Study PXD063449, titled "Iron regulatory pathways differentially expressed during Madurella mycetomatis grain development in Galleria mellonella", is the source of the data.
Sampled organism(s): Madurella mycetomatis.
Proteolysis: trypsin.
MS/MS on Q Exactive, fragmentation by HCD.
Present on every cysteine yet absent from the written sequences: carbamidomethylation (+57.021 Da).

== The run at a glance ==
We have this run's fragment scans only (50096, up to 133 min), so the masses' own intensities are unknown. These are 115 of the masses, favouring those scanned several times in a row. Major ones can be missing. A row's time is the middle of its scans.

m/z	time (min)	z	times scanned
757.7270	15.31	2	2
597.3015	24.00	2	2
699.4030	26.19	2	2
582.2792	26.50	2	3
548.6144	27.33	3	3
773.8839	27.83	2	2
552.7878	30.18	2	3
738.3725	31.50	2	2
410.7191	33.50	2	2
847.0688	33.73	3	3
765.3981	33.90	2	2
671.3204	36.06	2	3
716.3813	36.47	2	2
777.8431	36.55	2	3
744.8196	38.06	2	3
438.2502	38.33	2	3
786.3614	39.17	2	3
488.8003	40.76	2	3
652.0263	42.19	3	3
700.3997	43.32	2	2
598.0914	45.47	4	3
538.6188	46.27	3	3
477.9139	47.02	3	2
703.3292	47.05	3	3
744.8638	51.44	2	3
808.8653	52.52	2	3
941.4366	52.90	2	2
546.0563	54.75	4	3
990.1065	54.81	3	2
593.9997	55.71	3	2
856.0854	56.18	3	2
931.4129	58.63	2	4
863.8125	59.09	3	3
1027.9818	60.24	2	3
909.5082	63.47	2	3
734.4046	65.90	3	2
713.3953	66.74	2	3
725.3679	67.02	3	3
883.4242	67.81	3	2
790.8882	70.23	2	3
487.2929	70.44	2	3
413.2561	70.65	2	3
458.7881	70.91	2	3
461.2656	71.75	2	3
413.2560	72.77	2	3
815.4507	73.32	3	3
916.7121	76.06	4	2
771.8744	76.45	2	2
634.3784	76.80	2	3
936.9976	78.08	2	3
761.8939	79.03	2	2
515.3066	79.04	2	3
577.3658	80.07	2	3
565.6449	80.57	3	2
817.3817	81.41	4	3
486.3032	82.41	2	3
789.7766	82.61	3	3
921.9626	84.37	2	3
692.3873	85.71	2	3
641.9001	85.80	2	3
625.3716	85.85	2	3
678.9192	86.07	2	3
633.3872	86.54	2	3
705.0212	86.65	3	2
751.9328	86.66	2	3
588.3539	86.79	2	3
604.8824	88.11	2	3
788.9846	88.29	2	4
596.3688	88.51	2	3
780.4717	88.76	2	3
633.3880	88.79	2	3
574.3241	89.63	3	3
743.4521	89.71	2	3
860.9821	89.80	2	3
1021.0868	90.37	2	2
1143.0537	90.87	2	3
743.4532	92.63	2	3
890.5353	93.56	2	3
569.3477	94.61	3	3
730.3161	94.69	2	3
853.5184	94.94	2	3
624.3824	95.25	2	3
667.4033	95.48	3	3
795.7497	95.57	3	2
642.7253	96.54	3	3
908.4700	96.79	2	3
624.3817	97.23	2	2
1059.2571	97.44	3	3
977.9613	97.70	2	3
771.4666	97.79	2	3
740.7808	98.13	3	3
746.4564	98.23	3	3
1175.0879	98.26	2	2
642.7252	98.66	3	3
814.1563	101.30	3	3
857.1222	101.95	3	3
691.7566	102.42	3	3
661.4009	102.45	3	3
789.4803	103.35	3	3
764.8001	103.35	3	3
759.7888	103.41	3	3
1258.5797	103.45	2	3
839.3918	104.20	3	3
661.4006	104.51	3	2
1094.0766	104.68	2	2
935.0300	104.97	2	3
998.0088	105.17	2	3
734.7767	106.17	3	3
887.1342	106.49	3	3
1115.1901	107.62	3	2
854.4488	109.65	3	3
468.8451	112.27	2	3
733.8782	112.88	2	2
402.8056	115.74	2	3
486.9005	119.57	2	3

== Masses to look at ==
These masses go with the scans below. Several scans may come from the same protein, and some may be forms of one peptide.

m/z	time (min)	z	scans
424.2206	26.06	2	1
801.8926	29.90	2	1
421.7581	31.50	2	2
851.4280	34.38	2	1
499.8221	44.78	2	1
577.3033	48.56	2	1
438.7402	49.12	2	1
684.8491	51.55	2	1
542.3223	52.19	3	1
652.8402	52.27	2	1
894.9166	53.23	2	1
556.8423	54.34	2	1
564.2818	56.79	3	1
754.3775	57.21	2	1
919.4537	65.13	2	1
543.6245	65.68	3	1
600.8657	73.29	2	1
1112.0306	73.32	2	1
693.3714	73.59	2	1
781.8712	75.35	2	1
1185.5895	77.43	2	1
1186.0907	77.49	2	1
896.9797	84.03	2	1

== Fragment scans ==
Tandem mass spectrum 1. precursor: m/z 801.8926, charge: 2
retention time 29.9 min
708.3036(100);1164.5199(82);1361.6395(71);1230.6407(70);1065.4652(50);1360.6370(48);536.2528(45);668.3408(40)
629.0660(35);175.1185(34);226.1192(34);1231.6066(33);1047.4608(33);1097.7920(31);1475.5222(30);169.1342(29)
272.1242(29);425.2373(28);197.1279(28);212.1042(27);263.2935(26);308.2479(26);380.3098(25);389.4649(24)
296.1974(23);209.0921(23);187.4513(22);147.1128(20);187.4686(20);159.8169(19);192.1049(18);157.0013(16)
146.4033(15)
Explained peaks: y1 (175.1185) | b2-17 (226.1192) | int(PVV) (296.1974) | int(PVVE) (425.2373) | y4 (536.2528) | y6 (708.3036) | y9-18 (1047.4608) | y9 (1065.4652) | y10 (1164.5199) | y12 (1360.6370) | y12 isotope (1361.6395)
Peptide call: KNPVVELDGDEMTR (0.90)

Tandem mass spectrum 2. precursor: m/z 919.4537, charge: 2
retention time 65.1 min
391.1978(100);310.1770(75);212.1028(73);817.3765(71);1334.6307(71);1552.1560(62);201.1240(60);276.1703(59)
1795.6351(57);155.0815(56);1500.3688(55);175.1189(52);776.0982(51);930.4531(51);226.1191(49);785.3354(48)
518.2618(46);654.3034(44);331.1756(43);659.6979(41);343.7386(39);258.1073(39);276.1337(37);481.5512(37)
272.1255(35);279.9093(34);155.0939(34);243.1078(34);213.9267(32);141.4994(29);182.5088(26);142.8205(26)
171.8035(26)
Explained peaks: b2 (276.1703) | y2 (310.1770) | b3 (391.1978) | int(IFQE) (518.2618) | y5 (654.3034) | y6 (817.3765) | y7 (930.4531) | y10 (1334.6307)
Peptide call: FKDIFQELYDTQYK (0.99)

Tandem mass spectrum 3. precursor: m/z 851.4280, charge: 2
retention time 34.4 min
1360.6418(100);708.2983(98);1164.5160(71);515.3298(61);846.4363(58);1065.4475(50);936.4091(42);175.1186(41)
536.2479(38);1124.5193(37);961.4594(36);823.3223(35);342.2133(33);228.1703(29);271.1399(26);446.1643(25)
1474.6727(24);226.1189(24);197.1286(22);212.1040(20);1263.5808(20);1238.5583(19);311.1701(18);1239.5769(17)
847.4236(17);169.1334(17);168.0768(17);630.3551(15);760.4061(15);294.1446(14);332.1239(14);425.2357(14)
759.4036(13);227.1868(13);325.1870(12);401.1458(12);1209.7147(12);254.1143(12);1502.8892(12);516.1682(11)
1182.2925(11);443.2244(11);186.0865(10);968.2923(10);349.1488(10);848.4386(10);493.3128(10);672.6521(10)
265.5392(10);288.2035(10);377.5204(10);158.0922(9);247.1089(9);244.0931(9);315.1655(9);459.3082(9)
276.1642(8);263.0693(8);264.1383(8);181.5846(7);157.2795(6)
Against scan 1, this peptide measures about 99.07 Da heavier. Shared peaks include that scan's y1, y4, y6, y9, y10 and y12.
Explained peaks: y1-17 (158.0922) | int(PV-28) (169.1334) | y1 (175.1186) | int(PV) (197.1286) | int(NP) (212.1040) | b2 (228.1703) | y2 (276.1642) | int(NPV) (311.1701) | b3-17 (325.1870) | b3 (342.2133) | int(PVVE) (425.2357) | y4 (536.2479) | y6 (708.2983) | y7 (823.3223) | y8 (936.4091) | y9 (1065.4475) | y10 (1164.5160) | y11 (1263.5808) | y12 (1360.6418) | y13 (1474.6727)
Peptide call: VKNPVVELDGDEMTR (0.99)

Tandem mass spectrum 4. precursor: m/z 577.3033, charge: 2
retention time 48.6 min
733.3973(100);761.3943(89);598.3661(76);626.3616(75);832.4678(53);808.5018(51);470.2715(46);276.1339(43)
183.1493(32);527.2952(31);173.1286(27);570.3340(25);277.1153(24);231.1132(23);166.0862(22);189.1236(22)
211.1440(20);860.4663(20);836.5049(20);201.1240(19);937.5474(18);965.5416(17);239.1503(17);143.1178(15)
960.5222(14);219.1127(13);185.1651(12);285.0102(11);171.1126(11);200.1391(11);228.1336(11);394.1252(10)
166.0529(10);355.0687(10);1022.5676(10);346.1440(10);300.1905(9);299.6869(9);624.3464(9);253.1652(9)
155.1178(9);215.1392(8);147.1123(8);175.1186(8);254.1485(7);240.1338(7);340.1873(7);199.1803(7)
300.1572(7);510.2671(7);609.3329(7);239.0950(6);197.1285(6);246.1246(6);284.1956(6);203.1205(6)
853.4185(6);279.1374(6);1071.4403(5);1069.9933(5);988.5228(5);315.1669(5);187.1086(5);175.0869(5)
Explained peaks: y1 (166.0862) | b2-17 (239.1503) | y2-18 (276.1339) | y2-17 (277.1153) | b4 (470.2715) | b5-17 (510.2671) | b5 (527.2952) | a7 (733.3973) | b7 (761.3943) | a8 (832.4678) | b8 (860.4663) | a9 (960.5222) | b9 (988.5228)
Peptide call: VRVDGAYVQF (0.99)

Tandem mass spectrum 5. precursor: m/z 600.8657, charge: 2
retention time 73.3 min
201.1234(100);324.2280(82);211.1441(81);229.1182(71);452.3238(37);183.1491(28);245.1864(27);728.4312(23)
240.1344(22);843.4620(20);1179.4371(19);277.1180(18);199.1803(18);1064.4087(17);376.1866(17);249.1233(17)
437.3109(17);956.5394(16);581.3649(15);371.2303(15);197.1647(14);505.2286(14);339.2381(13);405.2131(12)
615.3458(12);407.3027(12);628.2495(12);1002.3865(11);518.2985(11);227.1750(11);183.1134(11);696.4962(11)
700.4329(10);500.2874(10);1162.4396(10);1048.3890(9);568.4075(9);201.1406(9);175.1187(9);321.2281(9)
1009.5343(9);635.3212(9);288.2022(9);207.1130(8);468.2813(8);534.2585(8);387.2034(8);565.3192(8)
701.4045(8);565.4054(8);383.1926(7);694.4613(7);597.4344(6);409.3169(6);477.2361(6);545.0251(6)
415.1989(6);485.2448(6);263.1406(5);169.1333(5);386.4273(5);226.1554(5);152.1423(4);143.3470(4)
Explained peaks: none
Peptide call: unidentified

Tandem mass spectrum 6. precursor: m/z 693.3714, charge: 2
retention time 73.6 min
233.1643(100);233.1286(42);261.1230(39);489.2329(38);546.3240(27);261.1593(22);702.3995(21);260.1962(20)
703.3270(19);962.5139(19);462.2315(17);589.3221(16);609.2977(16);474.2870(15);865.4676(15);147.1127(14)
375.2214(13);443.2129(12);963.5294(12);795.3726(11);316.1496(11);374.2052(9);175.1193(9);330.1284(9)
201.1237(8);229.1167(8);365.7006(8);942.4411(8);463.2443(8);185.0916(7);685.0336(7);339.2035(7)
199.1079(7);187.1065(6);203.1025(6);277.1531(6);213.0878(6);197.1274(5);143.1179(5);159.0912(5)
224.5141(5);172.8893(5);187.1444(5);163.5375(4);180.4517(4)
Explained peaks: y1 (147.1127) | a2 (233.1643) | y2 (260.1962) | b2 (261.1593) | int(DVD) (330.1284) | int(IYP) (374.2052) | y3 (375.2214) | int(LDVD) (443.2129) | y4 (474.2870) | int(PYLD) (489.2329) | y5 (589.3221) | y6 (702.3995) | int(PYLDVD) (703.3270) | y7 (865.4676) | y8 (962.5139)
Peptide call: FIYPYLDVDLK (0.99)

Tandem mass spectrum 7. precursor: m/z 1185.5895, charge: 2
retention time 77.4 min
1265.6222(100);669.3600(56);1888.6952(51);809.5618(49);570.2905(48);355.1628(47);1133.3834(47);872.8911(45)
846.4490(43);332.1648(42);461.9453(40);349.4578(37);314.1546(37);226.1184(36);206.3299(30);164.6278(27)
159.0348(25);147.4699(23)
Explained peaks: int(PAG) (226.1184) | b3-18 (314.1546) | b3 (332.1648) | int(PQE) (355.1628) | y4 (570.2905) | y5 (669.3600) | y10 (1265.6222)
Peptide call: LSMVYTPAGGQPQEIEVFEFK (0.60)

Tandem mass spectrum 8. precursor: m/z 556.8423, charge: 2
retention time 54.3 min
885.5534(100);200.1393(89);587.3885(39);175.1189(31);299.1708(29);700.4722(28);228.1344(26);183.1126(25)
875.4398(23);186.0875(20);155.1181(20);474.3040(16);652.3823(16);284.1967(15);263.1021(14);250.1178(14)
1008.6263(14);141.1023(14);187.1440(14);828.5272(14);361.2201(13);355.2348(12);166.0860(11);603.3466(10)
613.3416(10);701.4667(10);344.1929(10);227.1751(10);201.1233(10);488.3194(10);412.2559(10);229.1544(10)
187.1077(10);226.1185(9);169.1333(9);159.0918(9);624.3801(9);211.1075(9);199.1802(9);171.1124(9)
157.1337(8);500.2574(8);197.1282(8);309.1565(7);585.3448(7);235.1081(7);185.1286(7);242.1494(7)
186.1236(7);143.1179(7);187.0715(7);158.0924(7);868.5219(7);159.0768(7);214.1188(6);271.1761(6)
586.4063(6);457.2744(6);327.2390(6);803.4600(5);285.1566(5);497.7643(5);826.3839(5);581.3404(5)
Explained peaks: int(IG-28) (143.1179) | y1-17 (158.0924) | int(IG) (171.1124) | y1 (175.1189) | int(IS-18) (183.1126) | int(GQ) (186.0875) | int(SV) (187.1077) | int(IL-28) (199.1802) | a2 (200.1393) | int(IS) (201.1233) | b2-17 (211.1075) | int(IL) (227.1751) | b2 (228.1344) | int(QI) (242.1494) | b3 (285.1566) | int(IGQ) (299.1708) | y3-17 (344.1929) | int(QIL) (355.2348) | y3 (361.2201) | int(IGQI) (412.2559) | y4-17 (457.2744) | y4 (474.3040) | y5 (587.3885) | y6 (700.4722) | y7 (828.5272) | y8-17 (868.5219) | y8 (885.5534)
Peptide call: NIGQILISVR (0.99)

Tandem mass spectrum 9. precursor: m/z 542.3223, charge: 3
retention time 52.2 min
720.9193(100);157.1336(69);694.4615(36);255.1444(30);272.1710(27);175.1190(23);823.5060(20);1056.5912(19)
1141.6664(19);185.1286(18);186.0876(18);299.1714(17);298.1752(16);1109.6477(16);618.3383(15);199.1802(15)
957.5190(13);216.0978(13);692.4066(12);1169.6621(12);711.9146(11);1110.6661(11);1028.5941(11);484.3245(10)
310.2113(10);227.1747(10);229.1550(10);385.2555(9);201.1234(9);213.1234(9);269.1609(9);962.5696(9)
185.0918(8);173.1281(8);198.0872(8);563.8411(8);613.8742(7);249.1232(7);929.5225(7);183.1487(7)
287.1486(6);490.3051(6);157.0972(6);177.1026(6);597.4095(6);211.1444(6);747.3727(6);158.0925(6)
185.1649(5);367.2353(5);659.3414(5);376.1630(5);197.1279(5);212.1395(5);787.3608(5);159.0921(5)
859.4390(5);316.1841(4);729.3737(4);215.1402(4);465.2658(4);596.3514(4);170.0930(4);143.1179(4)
Explained peaks: a2 (157.1336) | y1-17 (158.0925) | int(TV-28) (173.1281) | y1 (175.1190) | int(PI-28) (183.1487) | b2 (185.1286) | int(GGT-18) (198.0872) | int(TV) (201.1234) | int(PI) (211.1444) | int(GGT) (216.0978) | y2-17 (255.1444) | y2 (272.1710) | b4 (299.1714) | int(PIV) (310.2113) | y3 (385.2555) | y4 (484.3245) | y8^2+ (490.3051) | y9^2+ (563.8411) | y5 (597.4095) | y12^2+ (692.4066) | y6 (694.4615) | y13-18^2+ (711.9146) | y13^2+ (720.9193) | y7 (823.5060) | y8-17 (962.5696) | y9-17 (1109.6477)
Peptide call: ALGGTVFREPIVIPR (0.99)

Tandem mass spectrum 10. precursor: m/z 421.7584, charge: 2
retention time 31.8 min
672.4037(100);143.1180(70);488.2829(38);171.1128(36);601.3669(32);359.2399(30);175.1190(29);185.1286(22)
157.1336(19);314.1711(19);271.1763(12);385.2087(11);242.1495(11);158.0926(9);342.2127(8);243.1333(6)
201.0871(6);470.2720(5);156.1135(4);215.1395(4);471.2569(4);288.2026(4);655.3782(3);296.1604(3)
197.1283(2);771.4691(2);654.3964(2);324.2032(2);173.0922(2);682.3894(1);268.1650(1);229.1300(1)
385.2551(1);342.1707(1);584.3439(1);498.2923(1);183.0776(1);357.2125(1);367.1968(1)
Explained peaks: a2 (143.1180) | int(AL-28) (157.1336) | y1-17 (158.0926) | b2 (171.1128) | int(EA-28) (173.0922) | y1 (175.1190) | int(EA-18) (183.0776) | int(AL) (185.1286) | int(EA) (201.0871) | int(LE-28) (215.1395) | b3 (242.1495) | int(LE) (243.1333) | y2-17 (271.1763) | y2 (288.2026) | int(ALE-18) (296.1604) | int(ALE) (314.1711) | y3-17 (342.2127) | y3 (359.2399) | int(ALEA) (385.2087) | y4-18 (470.2720) | y4-17 (471.2569) | y4 (488.2829) | y5-17 (584.3439) | y5 (601.3669) | y6-18 (654.3964) | y6-17 (655.3782) | y6 (672.4037) | y7 (771.4691)
Peptide call: AVALEALR (0.99)

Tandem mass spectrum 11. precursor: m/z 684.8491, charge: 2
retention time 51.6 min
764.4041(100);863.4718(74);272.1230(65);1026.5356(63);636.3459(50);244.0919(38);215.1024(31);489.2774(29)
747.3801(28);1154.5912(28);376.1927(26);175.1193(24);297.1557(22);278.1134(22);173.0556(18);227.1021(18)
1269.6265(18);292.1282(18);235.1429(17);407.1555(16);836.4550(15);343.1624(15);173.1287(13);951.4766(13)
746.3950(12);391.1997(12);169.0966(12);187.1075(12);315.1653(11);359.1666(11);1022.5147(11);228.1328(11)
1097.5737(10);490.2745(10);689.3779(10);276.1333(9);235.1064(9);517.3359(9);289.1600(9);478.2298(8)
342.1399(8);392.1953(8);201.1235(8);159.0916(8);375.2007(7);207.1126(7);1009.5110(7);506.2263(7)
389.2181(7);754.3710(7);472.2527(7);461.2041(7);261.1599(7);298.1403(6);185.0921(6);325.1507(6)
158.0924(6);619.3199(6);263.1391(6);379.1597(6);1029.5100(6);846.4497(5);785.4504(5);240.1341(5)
Explained peaks: y1-17 (158.0924) | int(DG) (173.0556) | int(LS-28) (173.1287) | y1 (175.1193) | a2 (187.1075) | int(LS) (201.1235) | int(AY-28) (207.1126) | b2 (215.1024) | int(VQ) (228.1328) | int(AY) (235.1064) | int(YV-28) (235.1429) | int(DGA) (244.0919) | int(FL) (261.1599) | int(YV) (263.1391) | b3 (272.1230) | int(QF) (276.1333) | y2 (289.1600) | int(GAY) (292.1282) | a4 (315.1653) | b4-18 (325.1507) | b4 (343.1624) | y3-17 (359.1666) | int(VQF) (375.2007) | y3 (376.1927) | int(QFL) (389.2181) | int(YVQ) (391.1997) | int(DGAY) (407.1555) | y4-17 (472.2527) | a5 (478.2298) | y4 (489.2774) | b5 (506.2263) | y5-17 (619.3199) | y5 (636.3459) | y6-18 (746.3950) | y6-17 (747.3801) | y6 (764.4041) | y7-17 (846.4497) | y7 (863.4718) | y8-17 (1009.5110) | y8 (1026.5356) | y9 (1097.5737) | y10 (1154.5912) | y11 (1269.6265)
Peptide call: VDGAYVQFLSNR (0.99)

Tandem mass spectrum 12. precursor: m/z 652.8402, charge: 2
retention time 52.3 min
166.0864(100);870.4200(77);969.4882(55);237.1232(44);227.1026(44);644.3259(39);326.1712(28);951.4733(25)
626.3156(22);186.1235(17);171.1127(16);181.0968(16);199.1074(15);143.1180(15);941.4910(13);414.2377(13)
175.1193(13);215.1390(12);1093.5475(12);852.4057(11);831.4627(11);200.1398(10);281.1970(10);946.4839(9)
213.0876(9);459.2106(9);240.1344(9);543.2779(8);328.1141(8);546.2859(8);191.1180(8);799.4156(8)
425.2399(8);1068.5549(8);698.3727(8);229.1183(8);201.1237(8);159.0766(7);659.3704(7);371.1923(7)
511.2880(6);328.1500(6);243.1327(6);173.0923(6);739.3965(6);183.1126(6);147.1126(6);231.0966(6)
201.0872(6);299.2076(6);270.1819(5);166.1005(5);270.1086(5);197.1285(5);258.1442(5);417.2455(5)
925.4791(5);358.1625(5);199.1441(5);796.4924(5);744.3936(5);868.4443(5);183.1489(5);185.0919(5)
Explained peaks: int(VA-28) (143.1180) | y1 (166.0864) | int(VA) (171.1127) | int(TP-18) (181.0968) | b2 (186.1235) | int(TP) (199.1074) | int(VV) (199.1441) | int(LD-28) (201.1237) | int(ET-18) (213.0876) | int(PE) (227.1026) | int(LD) (229.1183) | int(ET) (231.0966) | y2 (237.1232) | int(VVA) (270.1819) | b3-18 (281.1970) | b3 (299.2076) | int(PEV) (326.1712) | int(ETP) (328.1500) | int(LDE) (358.1625) | b7^2+ (371.1923) | b4 (414.2377) | int(PEVV) (425.2399) | int(LDET) (459.2106) | b5 (543.2779) | b6-18 (626.3156) | b6 (644.3259) | y7-18 (744.3936) | b8-18 (852.4057) | b8 (870.4200) | a9 (941.4910) | b9-18 (951.4733) | b9 (969.4882) | b10 (1068.5549)
Peptide call: GKLDETPEVVAF (0.99)

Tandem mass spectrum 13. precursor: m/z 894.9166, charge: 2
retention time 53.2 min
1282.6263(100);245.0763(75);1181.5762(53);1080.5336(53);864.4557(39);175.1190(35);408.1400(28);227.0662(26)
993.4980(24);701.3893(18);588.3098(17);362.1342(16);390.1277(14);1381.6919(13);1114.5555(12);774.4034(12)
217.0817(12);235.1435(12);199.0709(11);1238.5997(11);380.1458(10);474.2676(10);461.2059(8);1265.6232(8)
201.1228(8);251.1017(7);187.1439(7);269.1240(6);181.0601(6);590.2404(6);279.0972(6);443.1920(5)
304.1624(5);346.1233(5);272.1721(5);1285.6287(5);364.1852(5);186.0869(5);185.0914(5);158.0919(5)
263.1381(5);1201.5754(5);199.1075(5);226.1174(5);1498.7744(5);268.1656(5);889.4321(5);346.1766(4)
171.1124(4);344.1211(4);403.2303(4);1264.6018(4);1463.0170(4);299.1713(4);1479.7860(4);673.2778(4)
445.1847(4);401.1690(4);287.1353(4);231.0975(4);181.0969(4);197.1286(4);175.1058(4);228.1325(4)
Explained peaks: y1-17 (158.0919) | int(AV) (171.1124) | y1 (175.1190) | int(NA) (186.0869) | int(VT) (201.1228) | a2 (217.0817) | b2-18 (227.0662) | int(LN) (228.1325) | int(YV-28) (235.1435) | b2 (245.0763) | int(DY-28) (251.1017) | int(YV) (263.1381) | int(DY) (279.0972) | y2-17 (287.1353) | int(LNA) (299.1713) | y2 (304.1624) | int(YVT-18) (346.1766) | int(YVT) (364.1852) | a3 (380.1458) | b3-18 (390.1277) | y3 (403.2303) | b3 (408.1400) | y4 (474.2676) | y5 (588.3098) | b5-18 (590.2404) | y6 (701.3893) | y7 (864.4557) | y8 (993.4980) | y9 (1080.5336) | y10 (1181.5762) | y11 (1282.6263) | y12 (1381.6919)
Peptide call: EDYVTTSEYLNAVER (0.99)

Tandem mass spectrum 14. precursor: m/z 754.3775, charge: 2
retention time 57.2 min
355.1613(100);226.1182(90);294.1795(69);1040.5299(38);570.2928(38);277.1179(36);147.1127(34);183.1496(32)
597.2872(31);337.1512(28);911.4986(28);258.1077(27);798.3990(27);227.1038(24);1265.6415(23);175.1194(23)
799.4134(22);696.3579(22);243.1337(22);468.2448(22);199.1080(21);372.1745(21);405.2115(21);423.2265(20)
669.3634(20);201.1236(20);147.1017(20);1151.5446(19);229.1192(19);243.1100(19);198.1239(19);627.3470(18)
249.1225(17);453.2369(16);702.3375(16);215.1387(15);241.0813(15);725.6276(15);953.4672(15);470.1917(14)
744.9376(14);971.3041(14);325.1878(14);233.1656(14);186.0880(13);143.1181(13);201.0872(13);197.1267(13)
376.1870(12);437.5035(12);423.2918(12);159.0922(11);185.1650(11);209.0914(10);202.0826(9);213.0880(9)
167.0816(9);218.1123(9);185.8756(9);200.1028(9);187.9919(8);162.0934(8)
Explained peaks: y1 (147.1127) | b3 (243.1100) | y2 (294.1795) | int(PQE-18) (337.1512) | int(PQE) (355.1613) | int(EIE) (372.1745) | int(EVF) (376.1870) | y3-18 (405.2115) | y3 (423.2265) | int(PQEI) (468.2448) | y4 (570.2928) | int(PQEIE) (597.2872) | y5 (669.3634) | int(PQEIEV) (696.3579) | y6 (798.3990) | y7 (911.4986) | y8 (1040.5299) | y9-17 (1151.5446) | y10 (1265.6415)
Peptide call: GGQPQEIEVFEFK (0.99)

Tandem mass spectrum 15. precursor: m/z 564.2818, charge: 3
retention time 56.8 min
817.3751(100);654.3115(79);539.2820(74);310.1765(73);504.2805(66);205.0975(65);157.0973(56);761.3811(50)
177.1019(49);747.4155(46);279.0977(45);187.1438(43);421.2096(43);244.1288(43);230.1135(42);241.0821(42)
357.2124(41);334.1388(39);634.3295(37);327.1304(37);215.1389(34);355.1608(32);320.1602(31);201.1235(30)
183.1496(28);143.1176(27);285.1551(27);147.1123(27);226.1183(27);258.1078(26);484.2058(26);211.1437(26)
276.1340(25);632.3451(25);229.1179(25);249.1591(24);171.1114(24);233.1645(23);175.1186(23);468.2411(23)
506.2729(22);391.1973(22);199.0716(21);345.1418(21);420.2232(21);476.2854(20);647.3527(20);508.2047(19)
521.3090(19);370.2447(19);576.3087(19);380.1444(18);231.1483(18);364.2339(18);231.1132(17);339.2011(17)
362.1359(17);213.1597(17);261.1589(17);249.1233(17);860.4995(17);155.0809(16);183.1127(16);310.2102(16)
Compared with scan 2, the neutral mass is about 147.07 Da lighter. Shared peaks include that scan's y2, y5 and y6. Moved by the same mass: that scan's b3 to 244.1288 (b2 here).
Explained peaks: y1 (147.1123) | b2-18 (226.1183) | b2 (244.1288) | y2 (310.1765) | int(DTQ-18) (327.1304) | b3-18 (339.2011) | int(DTQ) (345.1418) | b3 (357.2124) | int(YDT-18) (362.1359) | int(YDT) (380.1444) | y3-18 (420.2232) | y3-17 (421.2096) | a4 (476.2854) | b4 (504.2805) | int(YDTQ) (508.2047) | y4 (539.2820) | b5 (632.3451) | y5 (654.3115) | b6 (761.3811) | y6 (817.3751)
Peptide call: KDIFQELYDTQYK (0.99)

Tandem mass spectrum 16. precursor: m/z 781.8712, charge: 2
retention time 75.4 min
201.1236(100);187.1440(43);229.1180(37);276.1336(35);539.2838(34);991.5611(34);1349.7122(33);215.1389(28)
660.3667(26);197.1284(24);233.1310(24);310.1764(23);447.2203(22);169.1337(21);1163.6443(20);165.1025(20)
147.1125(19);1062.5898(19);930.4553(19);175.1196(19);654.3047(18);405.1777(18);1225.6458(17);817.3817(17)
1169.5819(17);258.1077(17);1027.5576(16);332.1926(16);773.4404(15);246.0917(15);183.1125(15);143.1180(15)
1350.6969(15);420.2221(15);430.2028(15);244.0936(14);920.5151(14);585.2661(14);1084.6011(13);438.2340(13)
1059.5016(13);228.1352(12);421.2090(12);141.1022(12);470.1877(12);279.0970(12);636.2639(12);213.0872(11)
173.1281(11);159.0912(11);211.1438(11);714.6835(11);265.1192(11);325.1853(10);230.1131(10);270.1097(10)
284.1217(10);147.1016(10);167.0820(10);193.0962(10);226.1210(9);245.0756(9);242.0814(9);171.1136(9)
Compared with scan 15, this peptide measures about 128.10 Da lighter. The peaks in common include that scan's y1, y2, y4, y5 and y6. Moved by the same mass: that scan's b3 to 229.1180 (b2 here).
Explained peaks: y1 (147.1125) | a2 (201.1236) | b2 (229.1180) | y2 (310.1764) | int(FQE) (405.1777) | y3-18 (420.2221) | y3-17 (421.2090) | y3 (438.2340) | y4 (539.2838) | y5 (654.3047) | y6 (817.3817) | y7 (930.4553) | y8 (1059.5016)
Peptide call: DIFQELYDTQYK (0.99)

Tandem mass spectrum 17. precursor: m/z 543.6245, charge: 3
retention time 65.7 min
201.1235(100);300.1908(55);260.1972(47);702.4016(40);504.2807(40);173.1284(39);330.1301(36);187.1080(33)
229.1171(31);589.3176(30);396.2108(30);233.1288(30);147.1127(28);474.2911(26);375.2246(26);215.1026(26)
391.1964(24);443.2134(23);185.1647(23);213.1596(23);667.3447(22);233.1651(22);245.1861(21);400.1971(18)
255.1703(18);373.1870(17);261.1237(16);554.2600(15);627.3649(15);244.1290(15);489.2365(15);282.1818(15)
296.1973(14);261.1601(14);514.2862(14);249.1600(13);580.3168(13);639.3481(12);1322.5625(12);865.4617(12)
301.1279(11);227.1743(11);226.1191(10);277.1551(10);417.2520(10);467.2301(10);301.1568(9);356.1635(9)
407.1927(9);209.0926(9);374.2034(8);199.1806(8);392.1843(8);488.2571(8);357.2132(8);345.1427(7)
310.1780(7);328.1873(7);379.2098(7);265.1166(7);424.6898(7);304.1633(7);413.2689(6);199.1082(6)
Compared with scan 6, this peptide measures about 243.12 Da heavier. Recurring here: that scan's y1, y2, y3, y4, y5, y6 and y7. Moved by the same mass: that scan's b2 to 504.2807 (b4 here).
Explained peaks: y1 (147.1127) | b2-18 (226.1191) | b2 (244.1290) | y2 (260.1972) | int(LDV) (328.1873) | int(DVD) (330.1301) | y3-18 (357.2132) | b3-18 (373.1870) | y3 (375.2246) | b3 (391.1964) | int(LDVD) (443.2134) | y4 (474.2911) | int(PYLD) (489.2365) | b4 (504.2807) | y5 (589.3176) | a5 (639.3481) | b5 (667.3447) | y6 (702.4016) | y7 (865.4617)
Peptide call: DKFIYPYLDVDLK (0.99)

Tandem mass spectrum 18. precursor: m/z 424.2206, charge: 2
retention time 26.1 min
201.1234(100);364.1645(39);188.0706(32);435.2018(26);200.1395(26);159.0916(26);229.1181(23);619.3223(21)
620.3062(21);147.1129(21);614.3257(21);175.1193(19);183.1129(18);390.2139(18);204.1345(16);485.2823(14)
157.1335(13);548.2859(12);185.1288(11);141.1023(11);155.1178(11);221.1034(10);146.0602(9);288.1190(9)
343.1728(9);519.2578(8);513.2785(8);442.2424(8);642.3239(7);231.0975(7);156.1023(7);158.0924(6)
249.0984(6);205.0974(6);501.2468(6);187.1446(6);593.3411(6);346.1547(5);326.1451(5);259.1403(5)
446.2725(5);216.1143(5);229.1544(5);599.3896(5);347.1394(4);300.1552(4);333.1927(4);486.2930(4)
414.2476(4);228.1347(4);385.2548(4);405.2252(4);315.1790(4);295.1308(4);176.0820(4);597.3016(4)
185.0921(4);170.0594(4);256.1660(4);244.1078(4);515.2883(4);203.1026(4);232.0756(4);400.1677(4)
Explained peaks: y1 (147.1129) | a2 (201.1234) | y2 (204.1345) | b2 (229.1181) | int(ALA) (256.1660) | b3 (300.1552) | y3-18 (346.1547) | y3-17 (347.1394) | y3 (364.1645) | y4 (435.2018) | y5 (548.2859) | y6 (619.3223)
Peptide call: DLALACGK (0.99)

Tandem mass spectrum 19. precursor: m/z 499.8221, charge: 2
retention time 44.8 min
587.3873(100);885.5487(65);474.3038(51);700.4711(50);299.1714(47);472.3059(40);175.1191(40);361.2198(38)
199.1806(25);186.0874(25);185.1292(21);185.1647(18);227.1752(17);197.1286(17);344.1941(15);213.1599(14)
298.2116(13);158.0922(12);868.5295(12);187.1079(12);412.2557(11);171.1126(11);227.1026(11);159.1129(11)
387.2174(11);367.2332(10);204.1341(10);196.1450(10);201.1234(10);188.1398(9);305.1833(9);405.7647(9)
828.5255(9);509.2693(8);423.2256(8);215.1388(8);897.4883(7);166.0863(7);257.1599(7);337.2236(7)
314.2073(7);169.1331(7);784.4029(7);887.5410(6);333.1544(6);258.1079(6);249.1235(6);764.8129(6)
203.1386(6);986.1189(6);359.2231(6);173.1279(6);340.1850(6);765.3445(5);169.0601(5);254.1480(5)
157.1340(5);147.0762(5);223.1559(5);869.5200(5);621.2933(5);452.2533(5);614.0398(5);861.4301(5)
Relative to scan 8, the neutral mass is about 114.04 Da lighter. Shared peaks include that scan's y1, y3, y4, y5, y6, y7 and y8. Shifted by that mass: scan 8's b3 to 171.1126 (b2 here).
Explained peaks: y1-17 (158.0922) | int(SV-28) (159.1129) | b2 (171.1126) | int(IS-28) (173.1279) | y1 (175.1191) | int(GQ) (186.0874) | int(SV) (187.1079) | int(IL-28) (199.1806) | int(IS) (201.1234) | int(IL) (227.1752) | y2-17 (257.1599) | b3 (299.1714) | int(LIS) (314.2073) | y3-17 (344.1941) | y3 (361.2198) | y7-18^2+ (405.7647) | b4 (412.2557) | y4 (474.3038) | y5 (587.3873) | y6 (700.4711) | y7 (828.5255) | y8-17 (868.5295) | y8 (885.5487)
Peptide call: IGQILISVR (0.99)

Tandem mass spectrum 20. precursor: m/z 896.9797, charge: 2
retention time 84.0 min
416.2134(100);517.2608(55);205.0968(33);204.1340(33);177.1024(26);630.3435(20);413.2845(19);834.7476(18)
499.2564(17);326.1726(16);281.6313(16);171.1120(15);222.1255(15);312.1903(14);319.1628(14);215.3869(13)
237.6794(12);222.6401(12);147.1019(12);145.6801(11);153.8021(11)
Explained peaks: int(LG) (171.1120) | a2 (177.1024) | y2 (204.1340) | b2 (205.0968) | int(ITP) (312.1903) | y3 (319.1628) | y4 (416.2134) | y5 (517.2608) | y6 (630.3435)
Peptide call: GFGSLGLMTSVLITPDGK (0.90)

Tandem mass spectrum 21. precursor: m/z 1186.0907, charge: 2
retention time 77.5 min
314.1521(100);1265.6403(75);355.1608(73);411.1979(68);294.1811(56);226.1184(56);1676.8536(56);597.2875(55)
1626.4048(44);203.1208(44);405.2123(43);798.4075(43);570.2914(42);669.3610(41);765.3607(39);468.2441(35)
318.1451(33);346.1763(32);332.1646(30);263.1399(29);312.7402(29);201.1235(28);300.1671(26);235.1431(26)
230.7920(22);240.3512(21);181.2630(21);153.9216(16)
Explained peaks: b2 (201.1235) | int(PAG) (226.1184) | y2 (294.1811) | b3-18 (314.1521) | b3 (332.1646) | int(PQE) (355.1608) | y3-18 (405.2123) | int(GQPQ) (411.1979) | int(PQEI) (468.2441) | y4 (570.2914) | int(PQEIE) (597.2875) | y5 (669.3610) | y6 (798.4075) | y10 (1265.6403)
Peptide call: LSMVYTPAGGQPQEIEVFEFK at M+1 (0.90)

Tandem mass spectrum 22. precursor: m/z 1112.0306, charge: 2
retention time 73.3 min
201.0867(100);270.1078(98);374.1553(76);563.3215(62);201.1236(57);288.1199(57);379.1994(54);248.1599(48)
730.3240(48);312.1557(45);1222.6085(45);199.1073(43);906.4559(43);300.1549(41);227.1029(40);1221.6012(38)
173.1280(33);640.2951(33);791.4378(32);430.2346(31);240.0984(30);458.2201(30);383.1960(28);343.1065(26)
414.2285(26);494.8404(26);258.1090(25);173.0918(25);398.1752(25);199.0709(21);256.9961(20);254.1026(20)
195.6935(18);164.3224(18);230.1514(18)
Explained peaks: a2 (173.0918) | int(SL-28) (173.1280) | b2 (201.0867) | int(SL) (201.1236) | y2-18 (230.1514) | int(EQ-18) (240.0984) | y2 (248.1599) | int(EQ) (258.1090) | b3-18 (270.1078) | b3 (288.1199) | int(IDA) (300.1549) | y3 (379.1994) | b4-18 (383.1960) | int(SLEQ) (458.2201) | y5 (563.3215) | b6-18 (640.2951) | y7 (791.4378) | y8 (906.4559) | y11 (1221.6012) | y11 isotope (1222.6085)
Peptide call: AESLEQACIDTVDIDAIMTK (0.90)

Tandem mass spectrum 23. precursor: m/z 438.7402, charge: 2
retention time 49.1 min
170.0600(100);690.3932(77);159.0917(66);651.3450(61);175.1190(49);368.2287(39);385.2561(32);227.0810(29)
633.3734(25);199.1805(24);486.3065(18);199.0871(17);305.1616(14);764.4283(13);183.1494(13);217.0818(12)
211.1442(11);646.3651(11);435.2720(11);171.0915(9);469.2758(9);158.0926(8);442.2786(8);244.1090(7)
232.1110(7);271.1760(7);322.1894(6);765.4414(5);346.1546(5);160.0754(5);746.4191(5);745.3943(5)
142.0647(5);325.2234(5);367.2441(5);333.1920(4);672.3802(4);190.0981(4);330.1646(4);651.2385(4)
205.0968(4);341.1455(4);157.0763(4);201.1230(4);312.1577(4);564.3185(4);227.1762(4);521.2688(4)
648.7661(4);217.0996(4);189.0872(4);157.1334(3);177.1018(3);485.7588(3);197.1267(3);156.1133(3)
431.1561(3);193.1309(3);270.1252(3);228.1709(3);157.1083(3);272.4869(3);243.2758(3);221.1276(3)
Explained peaks: y1-18 (157.1083) | y1-17 (158.0926) | W immonium (159.0917) | y1 (175.1190) | int(GF-28) (177.1018) | int(PL-28) (183.1494) | int(GF) (205.0968) | int(PL) (211.1442) | b2 (244.1090) | y2-17 (271.1760) | y3-18 (367.2441) | y3-17 (368.2287) | y3 (385.2561) | y4-17 (469.2758) | y4 (486.3065) | y5 (633.3734) | y6-18 (672.3802) | y6 (690.3932)
Peptide call: WGFTPLR (0.99)

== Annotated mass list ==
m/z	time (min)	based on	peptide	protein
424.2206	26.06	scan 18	DLALACGK	Isocitrate dehydrogenase [NADP] (A0A175WCF3)
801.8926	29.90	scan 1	KNPVVELDGDEMTR	Isocitrate dehydrogenase [NADP] (A0A175WCF3)
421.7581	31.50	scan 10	AVALEALR	Uncharacterized protein (A0A175W0T9)
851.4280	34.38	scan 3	VKNPVVELDGDEMTR	Isocitrate dehydrogenase [NADP] (A0A175WCF3)
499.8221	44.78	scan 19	IGQILISVR	Uncharacterized protein (A0A175W0T9)
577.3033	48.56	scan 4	VRVDGAYVQF	Uncharacterized protein (A0A175W0T9)
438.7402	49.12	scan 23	WGFTPLR	Uncharacterized protein (A0A175W0T9)
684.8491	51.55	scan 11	VDGAYVQFLSNR	Uncharacterized protein (A0A175W0T9)
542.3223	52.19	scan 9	ALGGTVFREPIVIPR	Isocitrate dehydrogenase [NADP] (A0A175WCF3)
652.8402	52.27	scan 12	GKLDETPEVVAF	Isocitrate dehydrogenase [NADP] (A0A175WCF3)
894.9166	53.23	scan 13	EDYVTTSEYLNAVER	Isocitrate dehydrogenase [NADP] (A0A175WCF3)
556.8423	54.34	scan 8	NIGQILISVR	Uncharacterized protein (A0A175W0T9)
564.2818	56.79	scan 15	KDIFQELYDTQYK	Isocitrate dehydrogenase [NADP] (A0A175WCF3)
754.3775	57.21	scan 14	GGQPQEIEVFEFK	Isocitrate dehydrogenase [NADP] (A0A175WCF3)
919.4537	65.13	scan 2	FKDIFQELYDTQYK	Isocitrate dehydrogenase [NADP] (A0A175WCF3)
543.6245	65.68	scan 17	DKFIYPYLDVDLK	Isocitrate dehydrogenase [NADP] (A0A175WCF3)
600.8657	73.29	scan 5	unknown	-
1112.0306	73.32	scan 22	AESLEQACIDTVDIDAIMTK	Isocitrate dehydrogenase [NADP] (A0A175WCF3)
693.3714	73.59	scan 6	FIYPYLDVDLK	Isocitrate dehydrogenase [NADP] (A0A175WCF3)
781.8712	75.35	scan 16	DIFQELYDTQYK	Isocitrate dehydrogenase [NADP] (A0A175WCF3)
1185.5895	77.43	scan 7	LSMVYTPAGGQPQEIEVFEFK (uncertain)	Isocitrate dehydrogenase [NADP] (A0A175WCF3), if the peptide is right
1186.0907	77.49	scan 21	LSMVYTPAGGQPQEIEVFEFK at M+1	Isocitrate dehydrogenase [NADP] (A0A175WCF3)
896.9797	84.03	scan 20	GFGSLGLMTSVLITPDGK	Isocitrate dehydrogenase [NADP] (A0A175WCF3)

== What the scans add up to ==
- Scans 1, 2, 3, 6, 9, 12, 13, 14, 15, 16, 17, 18, 20, 21 and 22: 15 peptides of Isocitrate dehydrogenase [NADP] (MMYC01_201908, A0A175WCF3). These scans cover residues 65-79, 87-99, 161-175, 211-231, 281-294, 342-359, 402-441 and 445-459 of its 469 residues. Scan 7 may belong here too.
- Scans 4, 8, 10, 11, 19 and 23: 6 peptides of Uncharacterized protein (MMYC01_205611, A0A175W0T9). These scans cover residues 130-139, 146-153, 171-177 and 190-203 of its 219 residues.